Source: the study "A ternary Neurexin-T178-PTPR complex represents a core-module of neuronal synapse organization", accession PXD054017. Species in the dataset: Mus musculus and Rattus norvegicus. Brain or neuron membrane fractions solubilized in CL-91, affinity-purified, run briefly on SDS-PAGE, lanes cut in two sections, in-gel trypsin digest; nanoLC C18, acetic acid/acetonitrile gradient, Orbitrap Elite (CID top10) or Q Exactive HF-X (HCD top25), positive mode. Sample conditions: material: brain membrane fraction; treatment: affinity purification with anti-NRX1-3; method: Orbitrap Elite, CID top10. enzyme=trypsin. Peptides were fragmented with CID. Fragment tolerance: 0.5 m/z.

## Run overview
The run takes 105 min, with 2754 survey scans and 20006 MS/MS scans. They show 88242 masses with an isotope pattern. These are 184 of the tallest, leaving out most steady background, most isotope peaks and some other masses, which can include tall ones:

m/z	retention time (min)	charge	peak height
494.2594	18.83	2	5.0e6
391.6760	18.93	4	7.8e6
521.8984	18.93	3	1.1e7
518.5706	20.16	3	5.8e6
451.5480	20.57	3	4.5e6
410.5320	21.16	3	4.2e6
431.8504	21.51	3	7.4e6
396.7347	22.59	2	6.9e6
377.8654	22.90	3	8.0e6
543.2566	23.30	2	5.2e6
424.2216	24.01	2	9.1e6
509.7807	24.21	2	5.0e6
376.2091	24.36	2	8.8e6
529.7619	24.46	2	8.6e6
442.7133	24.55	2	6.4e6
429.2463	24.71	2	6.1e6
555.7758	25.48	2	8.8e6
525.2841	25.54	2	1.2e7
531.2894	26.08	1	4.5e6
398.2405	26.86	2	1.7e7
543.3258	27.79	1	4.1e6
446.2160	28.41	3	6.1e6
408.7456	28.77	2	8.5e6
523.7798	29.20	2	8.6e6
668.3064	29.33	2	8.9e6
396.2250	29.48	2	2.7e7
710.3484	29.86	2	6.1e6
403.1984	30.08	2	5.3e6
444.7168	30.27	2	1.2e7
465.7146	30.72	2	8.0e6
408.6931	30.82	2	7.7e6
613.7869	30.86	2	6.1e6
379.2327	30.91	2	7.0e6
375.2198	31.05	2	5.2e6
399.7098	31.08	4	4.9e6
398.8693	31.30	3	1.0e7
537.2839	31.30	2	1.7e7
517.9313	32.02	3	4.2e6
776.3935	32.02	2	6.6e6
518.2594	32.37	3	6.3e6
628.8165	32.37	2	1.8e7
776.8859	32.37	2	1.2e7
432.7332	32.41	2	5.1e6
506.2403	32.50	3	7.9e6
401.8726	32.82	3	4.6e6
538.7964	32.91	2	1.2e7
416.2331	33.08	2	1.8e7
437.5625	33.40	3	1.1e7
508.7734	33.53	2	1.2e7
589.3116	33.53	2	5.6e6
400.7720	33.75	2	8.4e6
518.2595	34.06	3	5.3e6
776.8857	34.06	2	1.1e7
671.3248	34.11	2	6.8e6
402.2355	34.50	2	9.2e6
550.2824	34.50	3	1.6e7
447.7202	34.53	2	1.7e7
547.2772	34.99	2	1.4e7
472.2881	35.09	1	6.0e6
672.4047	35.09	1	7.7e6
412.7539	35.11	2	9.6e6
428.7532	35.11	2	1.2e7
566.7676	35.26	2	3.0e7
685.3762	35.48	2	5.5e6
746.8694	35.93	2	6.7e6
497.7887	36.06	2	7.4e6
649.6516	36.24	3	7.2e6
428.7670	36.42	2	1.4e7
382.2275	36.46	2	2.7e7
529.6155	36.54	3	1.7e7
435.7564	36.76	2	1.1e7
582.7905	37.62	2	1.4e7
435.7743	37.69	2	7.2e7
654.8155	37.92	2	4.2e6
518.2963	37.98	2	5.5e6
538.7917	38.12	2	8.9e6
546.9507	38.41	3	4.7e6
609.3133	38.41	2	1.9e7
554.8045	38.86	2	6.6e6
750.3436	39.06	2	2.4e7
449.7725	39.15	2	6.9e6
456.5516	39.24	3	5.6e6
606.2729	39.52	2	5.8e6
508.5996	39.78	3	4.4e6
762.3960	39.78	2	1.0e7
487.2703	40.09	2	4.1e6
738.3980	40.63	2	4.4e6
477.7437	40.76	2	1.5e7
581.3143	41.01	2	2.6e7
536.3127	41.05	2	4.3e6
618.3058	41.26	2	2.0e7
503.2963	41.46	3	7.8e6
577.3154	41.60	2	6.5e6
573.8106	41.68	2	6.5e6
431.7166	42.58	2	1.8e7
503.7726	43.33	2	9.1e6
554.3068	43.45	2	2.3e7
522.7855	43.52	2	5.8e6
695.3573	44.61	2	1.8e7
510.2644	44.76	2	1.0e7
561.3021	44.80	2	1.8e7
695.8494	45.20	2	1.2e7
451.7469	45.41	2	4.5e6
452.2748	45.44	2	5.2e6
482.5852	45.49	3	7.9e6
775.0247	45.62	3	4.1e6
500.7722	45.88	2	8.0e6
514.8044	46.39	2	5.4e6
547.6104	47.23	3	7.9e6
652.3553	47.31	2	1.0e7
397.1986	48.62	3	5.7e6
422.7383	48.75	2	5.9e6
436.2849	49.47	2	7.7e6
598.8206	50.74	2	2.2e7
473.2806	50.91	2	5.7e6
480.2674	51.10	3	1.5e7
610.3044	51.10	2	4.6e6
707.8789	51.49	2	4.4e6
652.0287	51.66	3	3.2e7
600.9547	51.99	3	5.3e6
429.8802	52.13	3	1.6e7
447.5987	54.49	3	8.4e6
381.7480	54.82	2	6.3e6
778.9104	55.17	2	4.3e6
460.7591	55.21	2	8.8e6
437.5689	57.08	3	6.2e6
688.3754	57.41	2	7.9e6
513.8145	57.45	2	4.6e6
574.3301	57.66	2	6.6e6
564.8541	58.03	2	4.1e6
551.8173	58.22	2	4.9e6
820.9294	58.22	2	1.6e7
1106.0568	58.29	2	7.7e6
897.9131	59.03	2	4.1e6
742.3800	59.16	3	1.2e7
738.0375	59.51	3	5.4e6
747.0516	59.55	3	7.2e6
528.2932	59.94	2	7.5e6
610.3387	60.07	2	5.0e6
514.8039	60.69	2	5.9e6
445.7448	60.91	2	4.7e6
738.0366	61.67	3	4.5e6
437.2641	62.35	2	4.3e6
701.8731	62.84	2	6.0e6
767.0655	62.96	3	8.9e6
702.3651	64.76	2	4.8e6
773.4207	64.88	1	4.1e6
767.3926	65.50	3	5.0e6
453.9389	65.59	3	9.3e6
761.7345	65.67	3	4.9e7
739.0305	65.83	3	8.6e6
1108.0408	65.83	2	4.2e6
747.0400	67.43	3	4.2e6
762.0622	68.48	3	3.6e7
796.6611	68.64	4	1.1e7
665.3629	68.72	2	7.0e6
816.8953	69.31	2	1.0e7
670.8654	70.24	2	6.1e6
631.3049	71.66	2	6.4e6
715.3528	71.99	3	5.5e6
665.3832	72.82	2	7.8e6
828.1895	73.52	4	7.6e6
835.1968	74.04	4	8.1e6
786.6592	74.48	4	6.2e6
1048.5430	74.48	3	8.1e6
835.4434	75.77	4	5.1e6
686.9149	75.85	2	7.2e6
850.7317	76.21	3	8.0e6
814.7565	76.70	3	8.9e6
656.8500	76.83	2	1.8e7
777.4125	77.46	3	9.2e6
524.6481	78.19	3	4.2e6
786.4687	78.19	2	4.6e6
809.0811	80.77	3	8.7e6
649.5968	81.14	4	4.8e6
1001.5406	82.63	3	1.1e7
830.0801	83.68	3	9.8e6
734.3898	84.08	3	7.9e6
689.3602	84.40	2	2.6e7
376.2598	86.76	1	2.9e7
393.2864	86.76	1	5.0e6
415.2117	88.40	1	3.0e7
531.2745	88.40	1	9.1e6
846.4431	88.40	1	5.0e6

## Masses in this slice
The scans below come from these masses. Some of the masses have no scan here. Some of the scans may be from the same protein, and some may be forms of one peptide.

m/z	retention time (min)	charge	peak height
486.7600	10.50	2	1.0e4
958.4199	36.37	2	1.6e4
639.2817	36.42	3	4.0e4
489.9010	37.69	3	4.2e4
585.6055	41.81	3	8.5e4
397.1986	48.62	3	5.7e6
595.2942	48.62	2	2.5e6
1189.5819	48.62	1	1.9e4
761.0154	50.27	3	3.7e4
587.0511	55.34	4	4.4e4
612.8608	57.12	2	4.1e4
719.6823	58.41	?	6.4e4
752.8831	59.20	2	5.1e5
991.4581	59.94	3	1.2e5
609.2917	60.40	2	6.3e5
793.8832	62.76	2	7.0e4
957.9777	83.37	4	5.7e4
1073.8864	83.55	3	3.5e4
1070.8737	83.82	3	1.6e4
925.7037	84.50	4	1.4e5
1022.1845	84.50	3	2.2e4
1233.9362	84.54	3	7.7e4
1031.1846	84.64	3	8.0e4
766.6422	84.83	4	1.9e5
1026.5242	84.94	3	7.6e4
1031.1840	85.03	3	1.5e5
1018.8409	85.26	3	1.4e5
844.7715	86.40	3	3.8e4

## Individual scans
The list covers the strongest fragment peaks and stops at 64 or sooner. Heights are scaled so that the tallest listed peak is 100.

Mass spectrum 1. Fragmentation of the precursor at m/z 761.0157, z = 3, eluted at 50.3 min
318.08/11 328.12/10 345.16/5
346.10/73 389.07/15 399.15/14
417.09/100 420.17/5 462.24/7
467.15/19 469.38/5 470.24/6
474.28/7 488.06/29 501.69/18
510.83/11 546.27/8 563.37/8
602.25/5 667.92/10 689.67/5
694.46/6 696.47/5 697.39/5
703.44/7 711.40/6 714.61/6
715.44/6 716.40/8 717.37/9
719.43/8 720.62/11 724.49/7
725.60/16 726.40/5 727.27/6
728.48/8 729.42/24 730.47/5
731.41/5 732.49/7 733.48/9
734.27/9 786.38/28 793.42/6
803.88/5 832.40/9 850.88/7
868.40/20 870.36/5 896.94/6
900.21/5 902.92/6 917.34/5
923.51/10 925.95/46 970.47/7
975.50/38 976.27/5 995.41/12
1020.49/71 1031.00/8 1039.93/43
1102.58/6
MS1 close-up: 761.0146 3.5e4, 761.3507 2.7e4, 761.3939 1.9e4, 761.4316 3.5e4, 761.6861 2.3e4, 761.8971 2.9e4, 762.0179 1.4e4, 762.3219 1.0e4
What each peak is:
y6+	602.25
y7+ +D	717.37
y8+ +S[Formyl]	832.40
y8++	417.09
y9+ +Y	995.41
y14++	803.88
y15++ +E	868.40
y16++ +D	925.95
y17++ +V	975.50
y18++ +E	1039.93
b5+	546.27
b12++	725.60
b15++ +S[Formyl]DI	896.94
y18-H2O++	1031.00
b12-H2O++	716.40
Interpretation: AMEVDERPTEQYS[Formyl]DIGGLDK (0.85)
Protein: 26S proteasome regulatory subunit 6A (Psmc3, O88685)

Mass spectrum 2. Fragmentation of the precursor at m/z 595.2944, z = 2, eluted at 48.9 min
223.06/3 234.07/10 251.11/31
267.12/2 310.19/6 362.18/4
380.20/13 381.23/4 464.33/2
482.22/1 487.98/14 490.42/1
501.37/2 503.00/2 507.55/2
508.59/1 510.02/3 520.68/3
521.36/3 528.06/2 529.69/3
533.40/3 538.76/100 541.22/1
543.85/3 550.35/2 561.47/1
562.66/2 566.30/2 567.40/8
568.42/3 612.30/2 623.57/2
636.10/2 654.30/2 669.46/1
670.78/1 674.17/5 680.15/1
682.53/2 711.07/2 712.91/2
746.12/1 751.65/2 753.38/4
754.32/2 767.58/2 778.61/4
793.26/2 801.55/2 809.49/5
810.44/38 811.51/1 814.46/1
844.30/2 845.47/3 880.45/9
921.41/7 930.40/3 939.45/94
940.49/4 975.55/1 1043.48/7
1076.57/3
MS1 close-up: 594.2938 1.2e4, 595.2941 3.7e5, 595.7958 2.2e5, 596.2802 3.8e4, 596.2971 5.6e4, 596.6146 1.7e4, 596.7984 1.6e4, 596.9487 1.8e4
What each peak is:
y2+ +YK	310.19
y3+ +A	381.23
y4+ +W	567.40
y5+ +W	753.38
y6+ +G	810.44
y7+ +E	939.45
y8+ +H	1076.57
y8++	538.76
b2+ +IH	251.11
b3+ +E	380.20
b6+ +GWW	809.49
b7+ +A	880.45
b8+ +Y	1043.48
y4-NH3+	550.35
y7-H2O+	921.41
b2-NH3+	234.07
b3-H2O+	362.18
y4+ isotope	568.42
y5+ isotope	754.32
y6+ isotope	811.51
y7+ isotope	940.49
Interpretation: IHEGWWAYK (0.99)
Protein: Carbonic anhydrase-related protein 10 (Ca10, P61215)

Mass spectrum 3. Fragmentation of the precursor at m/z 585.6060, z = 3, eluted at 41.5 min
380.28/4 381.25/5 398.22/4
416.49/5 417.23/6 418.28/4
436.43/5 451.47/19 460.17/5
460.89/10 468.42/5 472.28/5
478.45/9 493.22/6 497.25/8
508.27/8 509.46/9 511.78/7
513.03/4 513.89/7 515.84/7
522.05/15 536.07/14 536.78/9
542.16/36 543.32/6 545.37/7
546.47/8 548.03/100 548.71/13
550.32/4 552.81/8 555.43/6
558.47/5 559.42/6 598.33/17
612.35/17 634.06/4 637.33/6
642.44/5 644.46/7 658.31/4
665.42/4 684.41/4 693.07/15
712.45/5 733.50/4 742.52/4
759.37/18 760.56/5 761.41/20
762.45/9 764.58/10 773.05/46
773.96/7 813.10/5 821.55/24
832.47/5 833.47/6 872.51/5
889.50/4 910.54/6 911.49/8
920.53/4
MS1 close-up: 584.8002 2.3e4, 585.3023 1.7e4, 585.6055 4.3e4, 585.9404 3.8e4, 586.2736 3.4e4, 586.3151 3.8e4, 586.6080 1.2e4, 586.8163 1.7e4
What each peak is:
y3+ +NHK	398.22
y4+ +V	497.25
y5+ +T	598.33
y6+ +Y	761.41
y11++	693.07
y12++ +C[Carbamidomethyl]	773.05
y13++ +P	821.55
y13+++	548.03
b4+	472.28
y13-H2O+++	542.16
y6+ isotope	762.45
Interpretation: LPC[Carbamidomethyl]TFNSC[Propionamide]YTVNHK (0.75)
Protein: Sodium channel regulatory subunit beta-2 (Scn2b, Q56A07), if the peptide is right

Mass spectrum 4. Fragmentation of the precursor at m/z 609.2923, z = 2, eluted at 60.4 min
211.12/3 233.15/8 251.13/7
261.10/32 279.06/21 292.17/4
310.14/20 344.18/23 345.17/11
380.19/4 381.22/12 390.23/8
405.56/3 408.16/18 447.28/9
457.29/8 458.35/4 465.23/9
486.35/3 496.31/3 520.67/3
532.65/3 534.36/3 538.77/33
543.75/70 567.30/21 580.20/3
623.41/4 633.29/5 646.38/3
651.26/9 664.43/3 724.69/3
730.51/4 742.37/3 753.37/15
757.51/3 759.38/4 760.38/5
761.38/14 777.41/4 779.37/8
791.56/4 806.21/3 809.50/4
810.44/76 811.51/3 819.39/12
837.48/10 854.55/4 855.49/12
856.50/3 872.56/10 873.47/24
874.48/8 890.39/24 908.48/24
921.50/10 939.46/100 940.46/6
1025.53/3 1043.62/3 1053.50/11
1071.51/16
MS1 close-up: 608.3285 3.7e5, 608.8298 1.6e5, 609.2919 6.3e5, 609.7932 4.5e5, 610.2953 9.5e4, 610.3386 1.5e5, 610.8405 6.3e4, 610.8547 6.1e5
Relative to scan 2, the neutral mass is about 28.00 Da heavier. Recurring here: that scan's y2+, y3+, y4+, y5+, y6+, y7+ and y8++. Shifted by that mass: scan 2's b2+ to 279.06, b3+ to 408.16, b6+ to 837.48, b7+ to 908.48, b8+ to 1071.51.
What each peak is:
y2+ +YK	310.14
y3+ +A	381.22
y4+ +W	567.30
y5+ +W	753.37
y6+ +G	810.44
y7+ +E	939.46
y8++ +H	538.77
b2+ +[Formyl]-IH	279.06
b3+ +E	408.16
b4+ +G	465.23
b5+ +W	651.26
b6+ +W	837.48
b7+ +A	908.48
b8+ +Y	1071.51
y2-H2O+	292.17
y7-H2O+	921.50
b2-H2O+	261.10
b3-H2O+	390.23
b4-H2O+	447.28
b5-H2O+	633.29
b6-H2O+	819.39
b7-H2O+	890.39
b8-H2O+	1053.50
a2+	251.13
a3+	380.19
y6+ isotope	811.51
y7+ isotope	940.46
Interpretation: [Formyl]-IHEGWWAYK (0.90)
Protein: Carbonic anhydrase-related protein 10 (Ca10, P61215)

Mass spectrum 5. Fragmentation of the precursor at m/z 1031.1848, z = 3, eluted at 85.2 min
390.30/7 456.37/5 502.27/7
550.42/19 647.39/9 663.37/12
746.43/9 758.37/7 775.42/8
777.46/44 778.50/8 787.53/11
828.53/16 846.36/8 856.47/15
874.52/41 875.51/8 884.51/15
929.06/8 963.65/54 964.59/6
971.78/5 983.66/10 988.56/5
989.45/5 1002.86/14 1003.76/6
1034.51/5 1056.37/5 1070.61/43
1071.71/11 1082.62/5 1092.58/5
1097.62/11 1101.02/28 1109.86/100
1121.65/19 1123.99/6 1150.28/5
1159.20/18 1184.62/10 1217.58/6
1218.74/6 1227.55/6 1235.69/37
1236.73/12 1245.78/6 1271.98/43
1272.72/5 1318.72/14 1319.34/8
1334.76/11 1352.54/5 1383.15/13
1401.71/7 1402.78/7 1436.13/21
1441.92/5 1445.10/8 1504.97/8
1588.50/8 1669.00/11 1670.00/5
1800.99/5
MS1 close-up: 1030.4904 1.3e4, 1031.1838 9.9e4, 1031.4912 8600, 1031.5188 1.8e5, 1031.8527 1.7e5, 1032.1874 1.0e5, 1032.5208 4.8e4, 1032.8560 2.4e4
What each peak is:
y4+	390.30
y5+ +C[Carbamidomethyl]	550.42
y6+ +L	663.37
y7+ +N	777.46
y8+ +W	963.65
y9+ +A	1034.51
y10+ +S	1121.65
y11+ +N	1235.69
y12+ +V	1334.76
y14+ +GL	1504.97
y20++	1109.86
y21++ +V	1159.20
y24++ +GS[Formyl]F	1318.72
y25++ +Q	1383.15
b4+	456.37
b7+ +GS[Formyl]F	775.42
b8+ +V	874.52
b10+ +PV	1070.61
b13+ +PSF	1401.71
b17++	929.06
b23++	1271.98
b26++ +C[Carbamidomethyl]SV	1445.10
y11-H2O+	1217.58
y21-H2O++	1150.28
b7-NH3+	758.37
b8-H2O+	856.47
b20-H2O++	1056.37
y7+ isotope	778.50
b8+ isotope	875.51
y8+ isotope	964.59
b10+ isotope	1071.71
b13+ isotope	1402.78
Interpretation: EVVQGS[Formyl]FVPVPSFWGLVNSAWNLC[Carbamidomethyl]SVGK (0.75) / [Formyl]-EVVQGSFVPVPSFWGLVNSAWNLC[Carbamidomethyl]SVGK (0.15)
Protein: Carbonic anhydrase-related protein 10 (Ca10, P61215)

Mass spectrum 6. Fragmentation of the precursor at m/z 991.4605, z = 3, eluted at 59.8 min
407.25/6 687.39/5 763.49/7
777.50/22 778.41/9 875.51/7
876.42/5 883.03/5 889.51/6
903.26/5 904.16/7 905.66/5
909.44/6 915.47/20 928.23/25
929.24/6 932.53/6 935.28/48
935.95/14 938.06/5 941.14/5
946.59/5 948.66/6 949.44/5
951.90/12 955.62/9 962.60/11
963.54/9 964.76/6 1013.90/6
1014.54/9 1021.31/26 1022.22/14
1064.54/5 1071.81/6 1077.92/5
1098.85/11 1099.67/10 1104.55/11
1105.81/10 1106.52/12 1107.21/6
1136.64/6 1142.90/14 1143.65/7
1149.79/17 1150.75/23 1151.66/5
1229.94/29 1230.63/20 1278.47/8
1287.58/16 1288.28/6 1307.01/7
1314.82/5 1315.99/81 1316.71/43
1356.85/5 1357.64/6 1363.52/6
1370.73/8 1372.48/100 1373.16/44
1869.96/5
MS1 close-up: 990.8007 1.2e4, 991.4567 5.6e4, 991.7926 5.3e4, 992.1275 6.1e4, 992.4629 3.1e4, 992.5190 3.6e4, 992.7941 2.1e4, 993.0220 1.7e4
What each peak is:
y3+ +FIK	407.25
y6+ +PC[Propionamide]V	777.50
y7+ +Q	905.66
y8+ +G	962.60
y10+ +ST	1150.75
y12+ +GY	1370.73
y16++	935.28
y18++ +GD	1021.31
y19++ +I	1077.92
y20++ +G	1106.52
y21++ +S	1149.79
y22++ +C[Carbamidomethyl]	1229.94
y23++ +D	1287.58
y24++ +G	1315.99
y25++ +L	1372.48
b9+	932.53
b11+ +GD	1104.55
b18++	955.62
b21++ +TGQ	1098.85
b18-H2O++	946.59
b9-NH3+ or y25+++	915.47
y6+ isotope	778.41
y8+ isotope	963.54
y10+ isotope	1151.66
Interpretation: TQLGDC[Carbamidomethyl]SGIGDPTHYGYSTGQPC[Propionamide]VFIK (0.70)
Protein: Sodium/potassium-transporting ATPase subunit beta-2 (Atp1b2, P14231), if the peptide is right

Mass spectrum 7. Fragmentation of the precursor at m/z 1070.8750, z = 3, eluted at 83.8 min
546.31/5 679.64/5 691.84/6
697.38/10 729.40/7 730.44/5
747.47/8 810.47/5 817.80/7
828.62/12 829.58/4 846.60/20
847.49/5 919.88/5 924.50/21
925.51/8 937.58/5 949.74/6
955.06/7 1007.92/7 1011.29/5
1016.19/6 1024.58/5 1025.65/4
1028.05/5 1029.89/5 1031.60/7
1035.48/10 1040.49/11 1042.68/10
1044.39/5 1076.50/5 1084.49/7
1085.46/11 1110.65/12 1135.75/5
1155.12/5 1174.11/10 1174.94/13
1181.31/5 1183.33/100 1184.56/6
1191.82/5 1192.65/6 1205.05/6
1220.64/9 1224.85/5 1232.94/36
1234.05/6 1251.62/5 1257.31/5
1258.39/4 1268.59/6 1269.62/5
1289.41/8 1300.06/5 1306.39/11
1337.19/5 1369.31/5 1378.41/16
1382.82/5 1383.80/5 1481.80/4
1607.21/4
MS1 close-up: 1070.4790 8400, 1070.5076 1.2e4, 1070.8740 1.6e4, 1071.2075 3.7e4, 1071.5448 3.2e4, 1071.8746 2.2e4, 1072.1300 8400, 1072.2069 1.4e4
What each peak is:
y6+	697.38
y7+ +L	810.47
y8+ +N	924.50
y9+ +W	1110.65
y12+ +NSA	1382.82
y13+ +V	1481.80
y19++	1085.46
y21++ +PV	1183.33
y22++ +V	1232.94
y23++ +F	1306.39
y25++ +GS	1378.41
b7+	747.47
b8+ +V	846.60
b10+ +PV	1042.68
y21-H2O++	1174.11
b8-H2O+	828.62
b8+ isotope	847.49
y8+ isotope	925.51
y12+ isotope	1383.80
Interpretation: EVVQGSFVPVPSFWGLVNSAWNLC[Trioxidation]SVGKR (0.85)
Protein: Carbonic anhydrase-related protein 10 (Ca10, P61215)

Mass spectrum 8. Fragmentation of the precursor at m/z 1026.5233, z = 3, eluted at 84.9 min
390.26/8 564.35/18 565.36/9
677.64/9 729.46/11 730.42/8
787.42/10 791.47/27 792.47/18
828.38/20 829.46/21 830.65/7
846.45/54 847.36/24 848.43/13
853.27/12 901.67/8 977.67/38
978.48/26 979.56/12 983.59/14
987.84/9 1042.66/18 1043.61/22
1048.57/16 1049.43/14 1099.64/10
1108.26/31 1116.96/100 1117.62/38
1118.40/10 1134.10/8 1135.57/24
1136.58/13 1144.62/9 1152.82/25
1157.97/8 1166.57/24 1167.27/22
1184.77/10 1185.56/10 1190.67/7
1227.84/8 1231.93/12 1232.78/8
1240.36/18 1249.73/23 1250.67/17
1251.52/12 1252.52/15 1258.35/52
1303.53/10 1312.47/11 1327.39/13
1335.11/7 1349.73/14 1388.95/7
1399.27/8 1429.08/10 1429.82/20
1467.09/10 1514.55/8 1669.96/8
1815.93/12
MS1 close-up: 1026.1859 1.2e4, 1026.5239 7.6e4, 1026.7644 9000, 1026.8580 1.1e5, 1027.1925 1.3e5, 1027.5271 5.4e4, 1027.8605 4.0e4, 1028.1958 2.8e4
What each peak is:
y4+	390.26
y5+ +C[Propionamide]	564.35
y7+ +NL	791.47
y8+ +W	977.67
y9+ +A	1048.57
y10+ +S	1135.57
y11+ +N	1249.73
y15++	853.27
y20++	1116.96
y21++ +V	1166.57
b8+	846.45
b10+ +PV	1042.66
y10-H2O+	1117.62
b7-H2O+	729.46
b8-NH3+	829.46
y5+ isotope	565.36
b8-NH3+ isotope	830.65
b8+ isotope	847.36
y8+ isotope	978.48
y10+ isotope	1136.58
y11+ isotope	1250.67
Interpretation: EVVQGSFVPVPSFWGLVNSAWNLC[Propionamide]SVGK (0.40)
Protein: Carbonic anhydrase-related protein 10 (Ca10, P61215), if the peptide is right

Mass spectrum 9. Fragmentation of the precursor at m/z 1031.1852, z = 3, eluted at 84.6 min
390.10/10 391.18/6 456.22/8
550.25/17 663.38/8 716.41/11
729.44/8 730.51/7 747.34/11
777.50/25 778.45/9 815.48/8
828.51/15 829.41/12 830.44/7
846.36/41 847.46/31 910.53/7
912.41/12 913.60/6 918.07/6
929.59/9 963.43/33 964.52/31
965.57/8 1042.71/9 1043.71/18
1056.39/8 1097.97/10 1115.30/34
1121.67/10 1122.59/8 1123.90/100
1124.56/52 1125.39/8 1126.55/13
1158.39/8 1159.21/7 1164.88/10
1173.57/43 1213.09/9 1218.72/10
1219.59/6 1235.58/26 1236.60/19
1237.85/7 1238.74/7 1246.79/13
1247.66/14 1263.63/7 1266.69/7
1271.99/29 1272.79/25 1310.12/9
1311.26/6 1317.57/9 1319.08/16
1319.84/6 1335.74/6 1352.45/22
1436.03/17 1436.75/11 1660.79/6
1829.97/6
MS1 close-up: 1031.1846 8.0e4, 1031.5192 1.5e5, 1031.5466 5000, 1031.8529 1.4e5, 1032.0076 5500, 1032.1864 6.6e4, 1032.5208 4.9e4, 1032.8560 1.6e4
What each peak is:
y4+	390.10
y5+ +C[Carbamidomethyl]	550.25
y6+ +L	663.38
y7+ +N	777.50
y8+ +W	963.43
y11+ +NSA	1235.58
y20++	1123.90
y21++ +V	1173.57
y22++ +F	1246.79
y24++ +GS	1319.08
b4+	456.22
b7+ +GSF	747.34
b21++	1158.39
b23++ +NL	1271.99
y12-NH3+	1317.57
y16-H2O++	910.53
b7-H2O+	729.44
b8-H2O+	828.51
b8+ or y15++	846.36
y10+ or b11-H2O+	1121.67
y24-NH3++ or y24-H2O++	1310.12
y7+ isotope	778.45
Interpretation: EVVQGSFVPVPS[Formyl]FWGLVNSAWNLC[Carbamidomethyl]SVGK (0.35)
Protein: Carbonic anhydrase-related protein 10 (Ca10, P61215), if the peptide is right

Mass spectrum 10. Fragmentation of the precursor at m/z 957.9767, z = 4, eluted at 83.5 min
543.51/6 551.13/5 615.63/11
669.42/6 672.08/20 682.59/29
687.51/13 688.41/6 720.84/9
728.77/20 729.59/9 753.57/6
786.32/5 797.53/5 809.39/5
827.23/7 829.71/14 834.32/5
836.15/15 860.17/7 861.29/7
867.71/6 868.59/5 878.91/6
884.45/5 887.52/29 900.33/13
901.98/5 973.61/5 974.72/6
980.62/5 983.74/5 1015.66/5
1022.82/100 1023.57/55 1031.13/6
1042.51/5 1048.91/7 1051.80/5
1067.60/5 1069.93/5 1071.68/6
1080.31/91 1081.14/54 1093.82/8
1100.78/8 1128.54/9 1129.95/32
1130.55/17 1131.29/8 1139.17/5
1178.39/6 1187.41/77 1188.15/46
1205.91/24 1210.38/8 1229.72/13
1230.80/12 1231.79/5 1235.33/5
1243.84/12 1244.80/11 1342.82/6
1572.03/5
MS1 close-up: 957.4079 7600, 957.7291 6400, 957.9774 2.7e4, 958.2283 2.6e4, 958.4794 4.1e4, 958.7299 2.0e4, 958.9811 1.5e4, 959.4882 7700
What each peak is:
y18++	1022.82
y18+++	682.59
y19++ +D	1080.31
y19+++	720.84
y20++ +V	1129.95
y21++ +D	1187.41
y22+++ +L	829.71
y28++	1572.03
y32+++	1205.91
b6+	687.51
b10+	1100.78
b11+ +E	1229.72
b11++	615.63
b12+ +L	1342.82
b12++	672.08
b6-H2O+	669.42
b6+ isotope	688.41
b11+ isotope	1230.80
Interpretation: TLPYLVSNVIELLDVDPNDQEEDGAN[Deamidated]IDLDSQRK (0.40) / TLPYLVSNVIELLDVDPN[Deamidated]DQEEDGANIDLDSQRK (0.20) / TLPYLVSNVIELLDVDPNDQ[Deamidated]EEDGANIDLDSQRK (0.20) / TLPYLVSNVIELLDVDPNDQEEDGANIDLDSQ[Deamidated]RK (0.05)
Protein: 26S proteasome regulatory subunit 6A (Psmc3, O88685)

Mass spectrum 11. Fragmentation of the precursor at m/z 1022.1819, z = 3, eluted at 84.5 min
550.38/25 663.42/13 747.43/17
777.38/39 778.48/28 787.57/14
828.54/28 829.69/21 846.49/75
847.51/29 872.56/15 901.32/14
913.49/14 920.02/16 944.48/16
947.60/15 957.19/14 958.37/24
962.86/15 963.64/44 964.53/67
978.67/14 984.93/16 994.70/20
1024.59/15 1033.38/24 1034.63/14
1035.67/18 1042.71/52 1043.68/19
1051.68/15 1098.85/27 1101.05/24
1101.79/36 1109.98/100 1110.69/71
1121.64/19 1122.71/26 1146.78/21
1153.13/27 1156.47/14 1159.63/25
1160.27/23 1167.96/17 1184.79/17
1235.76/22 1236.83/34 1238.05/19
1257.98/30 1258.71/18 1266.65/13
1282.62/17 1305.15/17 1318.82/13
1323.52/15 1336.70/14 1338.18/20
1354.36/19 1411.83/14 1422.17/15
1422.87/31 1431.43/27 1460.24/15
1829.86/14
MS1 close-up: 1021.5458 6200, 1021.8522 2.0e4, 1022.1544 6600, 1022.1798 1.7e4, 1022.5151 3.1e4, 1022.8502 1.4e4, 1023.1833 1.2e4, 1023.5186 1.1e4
Relative to scan 7, this peptide measures about 146.08 Da lighter. The peaks in common include that scan's b7+ and b10+. Moved by the same mass, divided by the ion's charge: scan 7's y12+ to 1236.83 (y11+ here), y21++ to 1109.98 (y20++ here), y22++ to 1159.63 (y21++ here), y25++ to 1305.15 (y24++ here).
What each peak is:
y5+	550.38
y6+ +L	663.42
y7+ +N	777.38
y10+ +SAW	1121.64
y11+ +N[Deamidated]	1236.83
y16++	920.02
y20++	1109.98
y21++ +V	1159.63
y24++ +GSF	1305.15
b7+	747.43
b10+ +VPV	1042.71
b20++	1051.68
b23++ +WNL	1257.98
b24++ +C[Carbamidomethyl]	1338.18
b26++ +SV	1431.43
y12-NH3+	1318.82
b8-H2O+	828.54
b10-H2O+	1024.59
b11-NH3+	1122.71
b8+ or y15++	846.49
y8+ or y17++	963.64
b10+ isotope	1043.68
Interpretation: EVVQGSFVPVPSFWGLVN[Deamidated]SAWNLC[Carbamidomethyl]SVGK (0.60) / EVVQGSFVPVPSFWGLVNSAWN[Deamidated]LC[Carbamidomethyl]SVGK (0.10)
Protein: Carbonic anhydrase-related protein 10 (Ca10, P61215), if the peptide is right

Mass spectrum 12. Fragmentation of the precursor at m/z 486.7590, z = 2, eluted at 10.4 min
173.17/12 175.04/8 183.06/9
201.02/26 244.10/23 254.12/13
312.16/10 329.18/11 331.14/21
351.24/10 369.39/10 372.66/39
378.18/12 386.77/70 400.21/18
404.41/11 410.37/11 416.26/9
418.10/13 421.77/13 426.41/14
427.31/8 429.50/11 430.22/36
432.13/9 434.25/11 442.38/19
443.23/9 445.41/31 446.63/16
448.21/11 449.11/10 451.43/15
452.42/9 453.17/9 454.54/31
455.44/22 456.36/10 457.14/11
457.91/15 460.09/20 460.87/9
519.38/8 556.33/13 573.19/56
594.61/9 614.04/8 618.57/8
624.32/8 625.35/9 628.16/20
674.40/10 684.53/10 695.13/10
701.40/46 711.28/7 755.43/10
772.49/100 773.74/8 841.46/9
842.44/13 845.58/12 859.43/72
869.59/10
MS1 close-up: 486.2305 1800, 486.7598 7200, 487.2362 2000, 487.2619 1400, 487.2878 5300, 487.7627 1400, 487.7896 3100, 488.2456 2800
What each peak is:
y3+ +SPK	331.14
y4+ +N	445.41
y5+ +Q	573.19
y6+ +Q	701.40
y6++	351.24
y7+ +A	772.49
y7++	386.77
y8+ +S	859.43
y8++	430.22
b2+ +IS	201.02
b4+ +AQ	400.21
b2-H2O+	183.06
b3-H2O+	254.12
b6-H2O+	624.32
b6-NH3+	625.35
b7-H2O+	711.28
a2+	173.17
y2+ or a3+	244.10
Interpretation: ISAQQNSPK (0.99)
Protein: Carbonic anhydrase-related protein 10 (Ca10, P61215)

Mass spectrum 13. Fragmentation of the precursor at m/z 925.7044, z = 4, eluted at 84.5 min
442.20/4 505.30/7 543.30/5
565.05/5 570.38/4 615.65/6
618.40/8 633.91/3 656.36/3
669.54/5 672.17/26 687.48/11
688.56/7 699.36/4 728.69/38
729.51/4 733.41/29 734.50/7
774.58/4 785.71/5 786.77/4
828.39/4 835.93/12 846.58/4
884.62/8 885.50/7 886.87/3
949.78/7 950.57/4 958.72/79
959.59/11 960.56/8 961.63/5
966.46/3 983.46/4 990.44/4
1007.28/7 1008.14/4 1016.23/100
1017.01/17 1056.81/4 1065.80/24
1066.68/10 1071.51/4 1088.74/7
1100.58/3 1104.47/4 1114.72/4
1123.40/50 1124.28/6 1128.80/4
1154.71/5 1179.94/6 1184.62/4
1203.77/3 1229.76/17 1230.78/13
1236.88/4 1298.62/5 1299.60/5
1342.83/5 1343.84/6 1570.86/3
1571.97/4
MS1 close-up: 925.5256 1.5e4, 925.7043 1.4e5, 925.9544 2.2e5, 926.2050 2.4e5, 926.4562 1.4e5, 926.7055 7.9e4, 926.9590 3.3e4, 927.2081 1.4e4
What each peak is:
y4+	505.30
y5+ +L	618.40
y6+ +D	733.41
y7+ +I	846.58
y10+ +GAN	1088.74
y11+ +D	1203.77
y17++	958.72
y18++ +D	1016.23
y19++ +V	1065.80
y20++ +D	1123.40
b6+	687.48
b7+ +S	774.58
b11+	1229.76
b12+ +L	1342.83
b12++	672.17
b13++ +L	728.69
b14+ +D	1570.86
y7-H2O+	828.39
b5-H2O+	570.38
b6-H2O+	669.54
y6+ isotope	734.50
b11+ isotope	1230.78
Interpretation: TLPYLVSNVIELLDVDPNDQEEDGANIDLDSQR (0.99)
Protein: 26S proteasome regulatory subunit 6A (Psmc3, O88685)

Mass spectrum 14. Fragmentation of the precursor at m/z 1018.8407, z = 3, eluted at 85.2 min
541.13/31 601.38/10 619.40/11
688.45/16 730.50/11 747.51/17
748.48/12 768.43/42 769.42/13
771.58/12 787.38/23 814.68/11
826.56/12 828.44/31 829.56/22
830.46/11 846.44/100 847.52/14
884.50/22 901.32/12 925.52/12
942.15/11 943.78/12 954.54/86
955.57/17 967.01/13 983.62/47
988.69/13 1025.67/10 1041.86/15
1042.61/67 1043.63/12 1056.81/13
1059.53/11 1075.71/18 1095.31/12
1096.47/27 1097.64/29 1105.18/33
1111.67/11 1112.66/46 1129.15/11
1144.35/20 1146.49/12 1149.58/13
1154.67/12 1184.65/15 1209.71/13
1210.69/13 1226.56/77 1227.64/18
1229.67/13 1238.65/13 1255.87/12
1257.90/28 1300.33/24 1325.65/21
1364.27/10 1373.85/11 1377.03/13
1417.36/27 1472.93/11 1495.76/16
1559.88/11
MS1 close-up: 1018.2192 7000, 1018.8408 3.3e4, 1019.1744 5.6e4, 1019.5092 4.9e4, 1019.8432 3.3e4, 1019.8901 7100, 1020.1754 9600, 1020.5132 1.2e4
Against scan 7, this peptide measures about 156.10 Da lighter. Recurring here: that scan's b7+, b8+ and b10+. Shifted by that mass: that scan's y6+ to 541.13 (y5+ here), y8+ to 768.43 (y7+ here), y9+ to 954.54 (y8+ here), y12+ to 1226.56 (y11+ here), y13+ to 1325.65 (y12+ here).
What each peak is:
y5+	541.13
y7+ +NL	768.43
y8+ +W	954.54
y10+ +SA	1112.66
y11+ +N	1226.56
y12+ +V	1325.65
y14+ +GL	1495.76
y19++	1056.81
y20++ +P	1105.18
y21++ +V	1154.67
y24++ +GSF	1300.33
y25++ +Q	1364.27
b7+	747.51
b8+ +V	846.44
b10+ +PV	1042.61
b13+ +PSF	1373.85
b14+ +W	1559.88
b21++	1144.35
b23++ +NL	1257.90
b25++ +C[Trioxidation]S	1377.03
b8-H2O+	828.44
b9-H2O+	925.52
b14-H2O++	771.58
b26-H2O++	1417.36
a11+	1111.67
y7+ isotope	769.42
b8+ isotope	847.52
y8+ isotope	955.57
b10+ isotope	1043.63
y11+ isotope	1227.64
Interpretation: EVVQGSFVPVPSFWGLVNSAWNLC[Trioxidation]SVGK (0.85)
Protein: Carbonic anhydrase-related protein 10 (Ca10, P61215)

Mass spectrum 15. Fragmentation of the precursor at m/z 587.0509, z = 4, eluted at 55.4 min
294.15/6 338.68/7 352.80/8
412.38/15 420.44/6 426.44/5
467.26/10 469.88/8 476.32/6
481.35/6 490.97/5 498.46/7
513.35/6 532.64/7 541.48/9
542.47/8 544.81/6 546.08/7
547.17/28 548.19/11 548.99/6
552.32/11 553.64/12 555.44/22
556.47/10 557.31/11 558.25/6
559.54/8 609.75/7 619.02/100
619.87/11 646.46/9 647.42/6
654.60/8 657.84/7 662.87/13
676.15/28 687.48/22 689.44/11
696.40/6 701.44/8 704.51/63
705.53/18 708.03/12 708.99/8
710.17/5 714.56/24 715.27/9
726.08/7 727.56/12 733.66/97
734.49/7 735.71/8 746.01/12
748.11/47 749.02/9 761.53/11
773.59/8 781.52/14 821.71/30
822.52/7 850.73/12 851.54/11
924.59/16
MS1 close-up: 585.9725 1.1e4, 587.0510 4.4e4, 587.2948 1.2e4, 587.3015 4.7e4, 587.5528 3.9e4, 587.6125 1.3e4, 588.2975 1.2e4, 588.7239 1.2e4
What each peak is:
y6+	646.46
y7+ +D	761.53
y8+ +Y	924.59
y11++ +PSK	619.02
y14++ +SGN	748.11
y15++ +F	821.71
y20+++	733.66
b4+	476.32
b6++ +VE	352.80
b9++ +FSG	498.46
b10++ +N	555.44
b15++	850.73
b5-H2O+	557.31
y12++ or y18+++	676.15
y13++ or b6+	704.51
Interpretation: FGDRVEFSGNPSKYDVSVTLK (0.99)
Protein: Sodium channel regulatory subunit beta-2 (Scn2b, Q56A07)

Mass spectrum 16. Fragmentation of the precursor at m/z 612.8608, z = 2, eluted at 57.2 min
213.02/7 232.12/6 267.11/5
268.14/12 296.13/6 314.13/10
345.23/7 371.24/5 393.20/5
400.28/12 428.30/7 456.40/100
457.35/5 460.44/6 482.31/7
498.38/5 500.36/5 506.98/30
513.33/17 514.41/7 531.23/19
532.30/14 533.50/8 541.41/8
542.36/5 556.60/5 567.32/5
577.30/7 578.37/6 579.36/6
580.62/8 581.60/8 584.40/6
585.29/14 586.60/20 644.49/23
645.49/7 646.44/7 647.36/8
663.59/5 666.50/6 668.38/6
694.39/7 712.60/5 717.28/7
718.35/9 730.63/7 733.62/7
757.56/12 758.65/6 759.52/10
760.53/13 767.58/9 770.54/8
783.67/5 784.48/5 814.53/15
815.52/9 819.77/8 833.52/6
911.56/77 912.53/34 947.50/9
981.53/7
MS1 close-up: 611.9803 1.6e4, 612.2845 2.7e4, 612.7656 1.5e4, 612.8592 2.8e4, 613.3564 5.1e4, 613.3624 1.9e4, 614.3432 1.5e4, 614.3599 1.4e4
What each peak is:
y3+ +RPK	400.28
y4+ +I	513.33
y5+ +M	644.49
y6+ +L	757.56
y7+ +G	814.53
y8+ +P	911.56
y8++	456.40
y9++ +T	506.98
b2+ +[Formyl]-LA	213.02
b3+ +T	314.13
b6+ +PGL	581.60
b9+ +MIR	981.53
b3-H2O+	296.13
b4-H2O+	393.20
b7-H2O+	694.39
y4+ isotope	514.41
y5+ isotope	645.49
y6+ isotope	758.65
y7+ isotope	815.52
y8+ isotope	912.53
Interpretation: [Formyl]-LATPGLMIRPK (0.75)
Protein: Sodium/potassium-transporting ATPase subunit beta-2 (Atp1b2, P14231), if the peptide is right

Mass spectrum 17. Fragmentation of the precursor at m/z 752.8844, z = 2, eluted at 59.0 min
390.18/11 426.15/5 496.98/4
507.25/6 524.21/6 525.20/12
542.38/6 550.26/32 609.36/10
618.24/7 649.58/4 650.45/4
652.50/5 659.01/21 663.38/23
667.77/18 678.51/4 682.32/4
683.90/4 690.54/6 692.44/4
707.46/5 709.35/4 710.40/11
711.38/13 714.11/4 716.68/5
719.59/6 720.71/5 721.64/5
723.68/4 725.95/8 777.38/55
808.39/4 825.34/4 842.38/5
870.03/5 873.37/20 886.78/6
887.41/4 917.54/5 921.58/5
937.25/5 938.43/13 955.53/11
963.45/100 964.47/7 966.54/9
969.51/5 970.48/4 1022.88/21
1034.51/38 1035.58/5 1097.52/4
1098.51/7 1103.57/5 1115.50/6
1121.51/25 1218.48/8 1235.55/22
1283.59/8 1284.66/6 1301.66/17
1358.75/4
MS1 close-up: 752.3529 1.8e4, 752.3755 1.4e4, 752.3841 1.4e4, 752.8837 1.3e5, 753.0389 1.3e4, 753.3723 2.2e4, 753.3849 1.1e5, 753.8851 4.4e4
What each peak is:
y4+	390.18
y5+ +C[Carbamidomethyl]	550.26
y6+ +L	663.38
y7+ +N	777.38
y8+ +W	963.45
y9+ +A	1034.51
y10+ +S	1121.51
y11+ +N	1235.55
y12++ +V	667.77
b6+	542.38
b8+ +WN	842.38
b9+ +L	955.53
b10+ +C[Carbamidomethyl]	1115.50
b12+ +SV	1301.66
b13+ +G	1358.75
y10-H2O+	1103.57
y11-NH3+	1218.48
y11-H2O++	609.36
y12-H2O++	659.01
b6-H2O+	524.21
b6-NH3+	525.20
b7-H2O+	710.40
b7-NH3+	711.38
b8-NH3+	825.34
b9-NH3+	938.43
b10-H2O+	1097.52
b10-NH3+	1098.51
b12-H2O+	1283.59
y8+ isotope	964.47
y9+ isotope	1035.58
Interpretation: GLVNSAWNLC[Carbamidomethyl]SVGK (0.99)
Protein: Carbonic anhydrase-related protein 10 (Ca10, P61215)

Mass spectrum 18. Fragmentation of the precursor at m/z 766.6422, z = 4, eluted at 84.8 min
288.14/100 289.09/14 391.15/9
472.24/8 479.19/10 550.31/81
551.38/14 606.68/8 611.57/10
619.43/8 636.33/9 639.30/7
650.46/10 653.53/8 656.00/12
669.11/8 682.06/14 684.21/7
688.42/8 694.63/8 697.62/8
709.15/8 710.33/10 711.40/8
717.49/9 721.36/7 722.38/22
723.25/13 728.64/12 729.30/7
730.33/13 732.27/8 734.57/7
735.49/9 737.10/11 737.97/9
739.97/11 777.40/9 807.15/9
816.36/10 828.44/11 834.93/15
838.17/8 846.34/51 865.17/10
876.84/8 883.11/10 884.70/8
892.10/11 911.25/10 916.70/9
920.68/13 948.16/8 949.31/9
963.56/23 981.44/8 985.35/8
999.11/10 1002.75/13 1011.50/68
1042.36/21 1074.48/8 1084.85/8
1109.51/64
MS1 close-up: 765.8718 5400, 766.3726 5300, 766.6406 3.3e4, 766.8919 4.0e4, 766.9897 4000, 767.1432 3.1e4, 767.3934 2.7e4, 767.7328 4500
Compared with scan 14, this peptide measures about 9.04 Da heavier. Moved by the same mass, divided by the ion's charge: that scan's y5+ to 550.31, y7+ to 777.40, y20++ to 1109.51.
What each peak is:
y5+	550.31
y7+ +NL	777.40
y18++	1011.50
y20++ +PV	1109.51
b7-H2O+	729.30
b7-NH3+	730.33
b8-H2O+	828.44
b8+ or y15++	846.34
b10+ or b20-H2O++	1042.36
y5+ isotope	551.38
Interpretation: EVVQGSFVPVPSFWGLVNSAWNLC[Carbamidomethyl]SVGK (0.60)
Protein: Carbonic anhydrase-related protein 10 (Ca10, P61215), if the peptide is right

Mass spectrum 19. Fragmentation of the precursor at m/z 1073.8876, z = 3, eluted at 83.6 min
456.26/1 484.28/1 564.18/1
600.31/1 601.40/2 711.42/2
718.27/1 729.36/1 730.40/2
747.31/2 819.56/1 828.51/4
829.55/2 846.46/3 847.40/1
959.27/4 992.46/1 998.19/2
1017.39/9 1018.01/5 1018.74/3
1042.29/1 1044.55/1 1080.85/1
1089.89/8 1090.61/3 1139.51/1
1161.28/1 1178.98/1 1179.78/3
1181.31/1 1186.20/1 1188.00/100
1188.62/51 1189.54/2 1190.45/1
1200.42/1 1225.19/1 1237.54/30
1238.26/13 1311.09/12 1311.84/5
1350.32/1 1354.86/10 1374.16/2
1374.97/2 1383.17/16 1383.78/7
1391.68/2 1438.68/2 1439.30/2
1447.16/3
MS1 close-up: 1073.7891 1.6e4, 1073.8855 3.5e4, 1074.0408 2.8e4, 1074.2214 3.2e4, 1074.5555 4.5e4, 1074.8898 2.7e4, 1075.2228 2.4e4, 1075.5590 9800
Relative to scan 7, the neutral mass is about 9.04 Da heavier. Shared peaks include that scan's b7+ and b8+. Moved by the same mass, divided by the ion's charge: that scan's y19++ to 1089.89, y21++ to 1188.00, y22++ to 1237.54, y23++ to 1311.09, y25++ to 1383.17.
What each peak is:
y19++	1089.89
y21++ +PV	1188.00
y22++ +V	1237.54
y23++ +F	1311.09
y25++ +GS	1383.17
y26++ +Q	1447.16
b7+	747.31
b8+ +V	846.46
b7-NH3+	730.40
b8-H2O+	828.51
b8-H2O+ isotope	829.55
b8+ isotope	847.40
Interpretation: EVVQGSFVPVPSFWGLVNSAWNLC[Carbamidomethyl]SVGKR (0.90)
Protein: Carbonic anhydrase-related protein 10 (Ca10, P61215)

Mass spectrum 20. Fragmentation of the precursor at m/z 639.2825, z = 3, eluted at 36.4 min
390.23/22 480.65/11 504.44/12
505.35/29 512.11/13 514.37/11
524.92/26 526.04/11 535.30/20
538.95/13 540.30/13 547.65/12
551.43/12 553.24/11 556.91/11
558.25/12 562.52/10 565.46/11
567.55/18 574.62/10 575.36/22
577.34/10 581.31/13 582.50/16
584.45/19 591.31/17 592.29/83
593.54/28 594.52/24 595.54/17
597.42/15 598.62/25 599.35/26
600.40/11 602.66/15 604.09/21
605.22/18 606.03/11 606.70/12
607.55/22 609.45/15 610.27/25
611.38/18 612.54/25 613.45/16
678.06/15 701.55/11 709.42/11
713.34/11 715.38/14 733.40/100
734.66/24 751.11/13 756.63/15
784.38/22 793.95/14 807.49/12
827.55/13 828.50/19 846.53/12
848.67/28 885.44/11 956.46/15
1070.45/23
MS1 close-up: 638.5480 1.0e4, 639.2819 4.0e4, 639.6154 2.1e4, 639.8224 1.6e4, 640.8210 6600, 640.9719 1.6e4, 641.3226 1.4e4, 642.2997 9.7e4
Against scan 13, this peptide measures about 1783.96 Da lighter. Shared peaks include scan 13's y4+, y6+ and y7+.
What each peak is:
y3+ +SQR	390.23
y4+ +D	505.35
y6+ +DL	733.40
y7+ +I	846.53
b6+	713.34
b8+ +DG	885.44
b9+ +A	956.46
b10+ +N	1070.45
b11++ +I	592.29
b15++	807.49
y6-H2O+	715.38
y7-H2O+ or b7+	828.50
Interpretation: PNDQEEDGANIDLDSQR (0.99)
Protein: 26S proteasome regulatory subunit 6A (Psmc3, O88685)

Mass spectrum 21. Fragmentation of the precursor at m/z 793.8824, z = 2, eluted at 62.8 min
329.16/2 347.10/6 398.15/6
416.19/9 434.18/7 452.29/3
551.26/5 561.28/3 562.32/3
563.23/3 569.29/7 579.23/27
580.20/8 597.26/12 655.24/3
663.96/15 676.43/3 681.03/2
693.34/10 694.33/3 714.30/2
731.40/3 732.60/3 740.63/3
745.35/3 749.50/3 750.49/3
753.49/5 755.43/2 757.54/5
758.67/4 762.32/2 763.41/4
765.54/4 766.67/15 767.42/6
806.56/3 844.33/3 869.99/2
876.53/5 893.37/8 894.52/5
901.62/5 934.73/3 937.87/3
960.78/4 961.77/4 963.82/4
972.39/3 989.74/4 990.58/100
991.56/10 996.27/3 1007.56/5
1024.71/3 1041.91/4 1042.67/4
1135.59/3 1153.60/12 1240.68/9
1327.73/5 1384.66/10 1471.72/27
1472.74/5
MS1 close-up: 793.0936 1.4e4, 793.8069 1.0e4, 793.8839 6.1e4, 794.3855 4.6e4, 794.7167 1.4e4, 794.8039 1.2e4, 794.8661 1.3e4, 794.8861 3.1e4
What each peak is:
y9+	990.58
y10+ +Y	1153.60
y11+ +S	1240.68
y13+ +AC[Carbamidomethyl]	1471.72
b3+ +DAC[Carbamidomethyl]	347.10
b4+ +S	434.18
b5+ +Y	597.26
y4-H2O+	452.29
y10-H2O+	1135.59
b3-H2O+	329.16
b4-H2O+	416.19
b5-H2O+	579.23
a5+	569.29
y9+ isotope	991.56
y13+ isotope	1472.74
Interpretation: DAC[Carbamidomethyl]SYFTSNALPLK (0.70)
Protein: Phosphatidylinositol 3-kinase C2 domain-containing subunit gamma (Pik3c2g, O70173, Rattus norvegicus), if the peptide is right

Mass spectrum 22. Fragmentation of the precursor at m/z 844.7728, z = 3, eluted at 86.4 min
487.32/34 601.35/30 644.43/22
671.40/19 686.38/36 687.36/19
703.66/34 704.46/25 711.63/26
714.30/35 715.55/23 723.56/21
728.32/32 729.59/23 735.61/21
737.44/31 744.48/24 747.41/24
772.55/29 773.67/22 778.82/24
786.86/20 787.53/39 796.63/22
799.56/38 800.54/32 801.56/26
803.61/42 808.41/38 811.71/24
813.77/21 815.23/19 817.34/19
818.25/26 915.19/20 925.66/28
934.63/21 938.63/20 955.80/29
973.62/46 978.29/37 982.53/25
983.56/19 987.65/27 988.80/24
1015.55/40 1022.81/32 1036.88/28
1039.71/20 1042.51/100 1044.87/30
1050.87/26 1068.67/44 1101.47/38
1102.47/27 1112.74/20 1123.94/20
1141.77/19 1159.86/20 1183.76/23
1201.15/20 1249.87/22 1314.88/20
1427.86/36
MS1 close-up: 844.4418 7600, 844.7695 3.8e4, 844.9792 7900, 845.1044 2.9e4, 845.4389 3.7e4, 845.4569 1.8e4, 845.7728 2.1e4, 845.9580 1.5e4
Relative to scan 14, this peptide measures about 522.20 Da lighter. Shared peaks include that scan's b7+ and b10+. Shifted by that mass: that scan's y12+ to 803.61 (y7+ here), y14+ to 973.62 (y9+ here).
What each peak is:
y7+	803.61
y9+ +GL	973.62
y10+ +W	1159.86
b7+	747.41
b10+ +VPV	1042.51
b17++	915.19
b19++ +NS	1015.55
b22++ +AWN	1201.15
Interpretation: EVVQGSFVPVPSFWGLVNSAWNL (0.90)
Protein: Carbonic anhydrase-related protein 10 (Ca10, P61215)

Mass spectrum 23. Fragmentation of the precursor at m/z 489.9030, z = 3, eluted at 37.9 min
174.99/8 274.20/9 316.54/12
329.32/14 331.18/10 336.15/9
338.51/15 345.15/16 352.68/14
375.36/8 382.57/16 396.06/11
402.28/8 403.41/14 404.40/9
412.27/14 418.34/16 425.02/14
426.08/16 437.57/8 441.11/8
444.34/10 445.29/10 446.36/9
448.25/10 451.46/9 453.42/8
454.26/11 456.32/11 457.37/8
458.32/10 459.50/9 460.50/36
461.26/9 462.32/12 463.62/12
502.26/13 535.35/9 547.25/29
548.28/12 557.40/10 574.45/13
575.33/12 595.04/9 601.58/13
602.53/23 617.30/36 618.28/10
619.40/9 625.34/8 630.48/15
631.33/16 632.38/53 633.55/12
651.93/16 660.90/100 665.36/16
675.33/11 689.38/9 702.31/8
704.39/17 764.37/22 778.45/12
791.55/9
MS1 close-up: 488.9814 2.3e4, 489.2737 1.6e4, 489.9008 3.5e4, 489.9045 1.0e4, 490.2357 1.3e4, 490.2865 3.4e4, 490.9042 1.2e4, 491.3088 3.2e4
What each peak is:
y3+ +PSK	331.18
y4+ +N	445.29
y5+ +G	502.26
y6+ +S[Formyl]	617.30
y7+ +F	764.37
y11++	632.38
y12++ +G	660.90
b6+	704.39
b6++	352.68
y6+ isotope	618.28
Interpretation: FGDRVEFS[Formyl]GNPSK (0.90)
Protein: Sodium channel regulatory subunit beta-2 (Scn2b, Q56A07)

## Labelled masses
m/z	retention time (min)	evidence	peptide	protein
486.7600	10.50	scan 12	ISAQQNSPK	Ca10
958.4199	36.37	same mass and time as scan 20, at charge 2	PNDQEEDGANIDLDSQR	Psmc3
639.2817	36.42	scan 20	PNDQEEDGANIDLDSQR	Psmc3
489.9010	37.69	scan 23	FGDRVEFS[Formyl]GNPSK	Scn2b
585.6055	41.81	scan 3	LPC[Carbamidomethyl]TFNSC[Propionamide]YTVNHK (uncertain)	Scn2b, if the peptide is right
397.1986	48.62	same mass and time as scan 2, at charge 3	IHEGWWAYK	Ca10
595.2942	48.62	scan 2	IHEGWWAYK	Ca10
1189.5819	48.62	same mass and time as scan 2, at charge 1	IHEGWWAYK	Ca10
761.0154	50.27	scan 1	AMEVDERPTEQYS[Formyl]DIGGLDK	Psmc3
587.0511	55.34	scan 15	FGDRVEFSGNPSKYDVSVTLK	Scn2b
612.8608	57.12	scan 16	[Formyl]-LATPGLMIRPK (uncertain)	Atp1b2, if the peptide is right
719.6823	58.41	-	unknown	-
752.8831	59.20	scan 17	GLVNSAWNLC[Carbamidomethyl]SVGK	Ca10
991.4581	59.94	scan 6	TQLGDC[Carbamidomethyl]SGIGDPTHYGYSTGQPC[Propionamide]VFIK (uncertain)	Atp1b2, if the peptide is right
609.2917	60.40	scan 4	[Formyl]-IHEGWWAYK	Ca10
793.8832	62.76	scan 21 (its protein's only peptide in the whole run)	DAC[Carbamidomethyl]SYFTSNALPLK (uncertain)	Pik3c2g, if the peptide is right (rests on one peptide)
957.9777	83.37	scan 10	TLPYLVSNVIELLDVDPNDQEEDGAN[Deamidated]IDLDSQRK (site uncertain)	Psmc3
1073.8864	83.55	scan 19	EVVQGSFVPVPSFWGLVNSAWNLC[Carbamidomethyl]SVGKR	Ca10
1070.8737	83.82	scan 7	EVVQGSFVPVPSFWGLVNSAWNLC[Trioxidation]SVGKR	Ca10
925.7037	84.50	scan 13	TLPYLVSNVIELLDVDPNDQEEDGANIDLDSQR	Psmc3
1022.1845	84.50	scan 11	EVVQGSFVPVPSFWGLVN[Deamidated]SAWNLC[Carbamidomethyl]SVGK (uncertain)	Ca10, if the peptide is right
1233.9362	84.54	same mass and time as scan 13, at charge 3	TLPYLVSNVIELLDVDPNDQEEDGANIDLDSQR	Psmc3
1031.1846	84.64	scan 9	EVVQGSFVPVPS[Formyl]FWGLVNSAWNLC[Carbamidomethyl]SVGK (only a guess)	Ca10, if the peptide is right
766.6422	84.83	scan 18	EVVQGSFVPVPSFWGLVNSAWNLC[Carbamidomethyl]SVGK (uncertain)	Ca10, if the peptide is right
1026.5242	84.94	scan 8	EVVQGSFVPVPSFWGLVNSAWNLC[Propionamide]SVGK (only a guess)	Ca10, if the peptide is right
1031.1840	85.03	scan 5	EVVQGS[Formyl]FVPVPSFWGLVNSAWNLC[Carbamidomethyl]SVGK (site uncertain)	Ca10
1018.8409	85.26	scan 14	EVVQGSFVPVPSFWGLVNSAWNLC[Trioxidation]SVGK	Ca10
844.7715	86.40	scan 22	EVVQGSFVPVPSFWGLVNSAWNL	Ca10

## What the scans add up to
- Scans 1, 10, 13 and 20: 4 peptides of 26S proteasome regulatory subunit 6A (Psmc3, O88685). These scans cover residues 88-121 and 177-196 of its 442 residues.
- Scans 2, 4, 5, 7, 12, 14, 17, 19 and 22: 6 peptides of Carbonic anhydrase-related protein 10 (Ca10, P61215). These scans cover residues 19-65 of its 328 residues. Scans 8, 9, 11 and 18 may belong here too.
- Scans 15 and 23: 2 peptides of Sodium channel regulatory subunit beta-2 (Scn2b, Q56A07). These scans cover residues 95-115 of its 215 residues. Scan 3 may belong here too.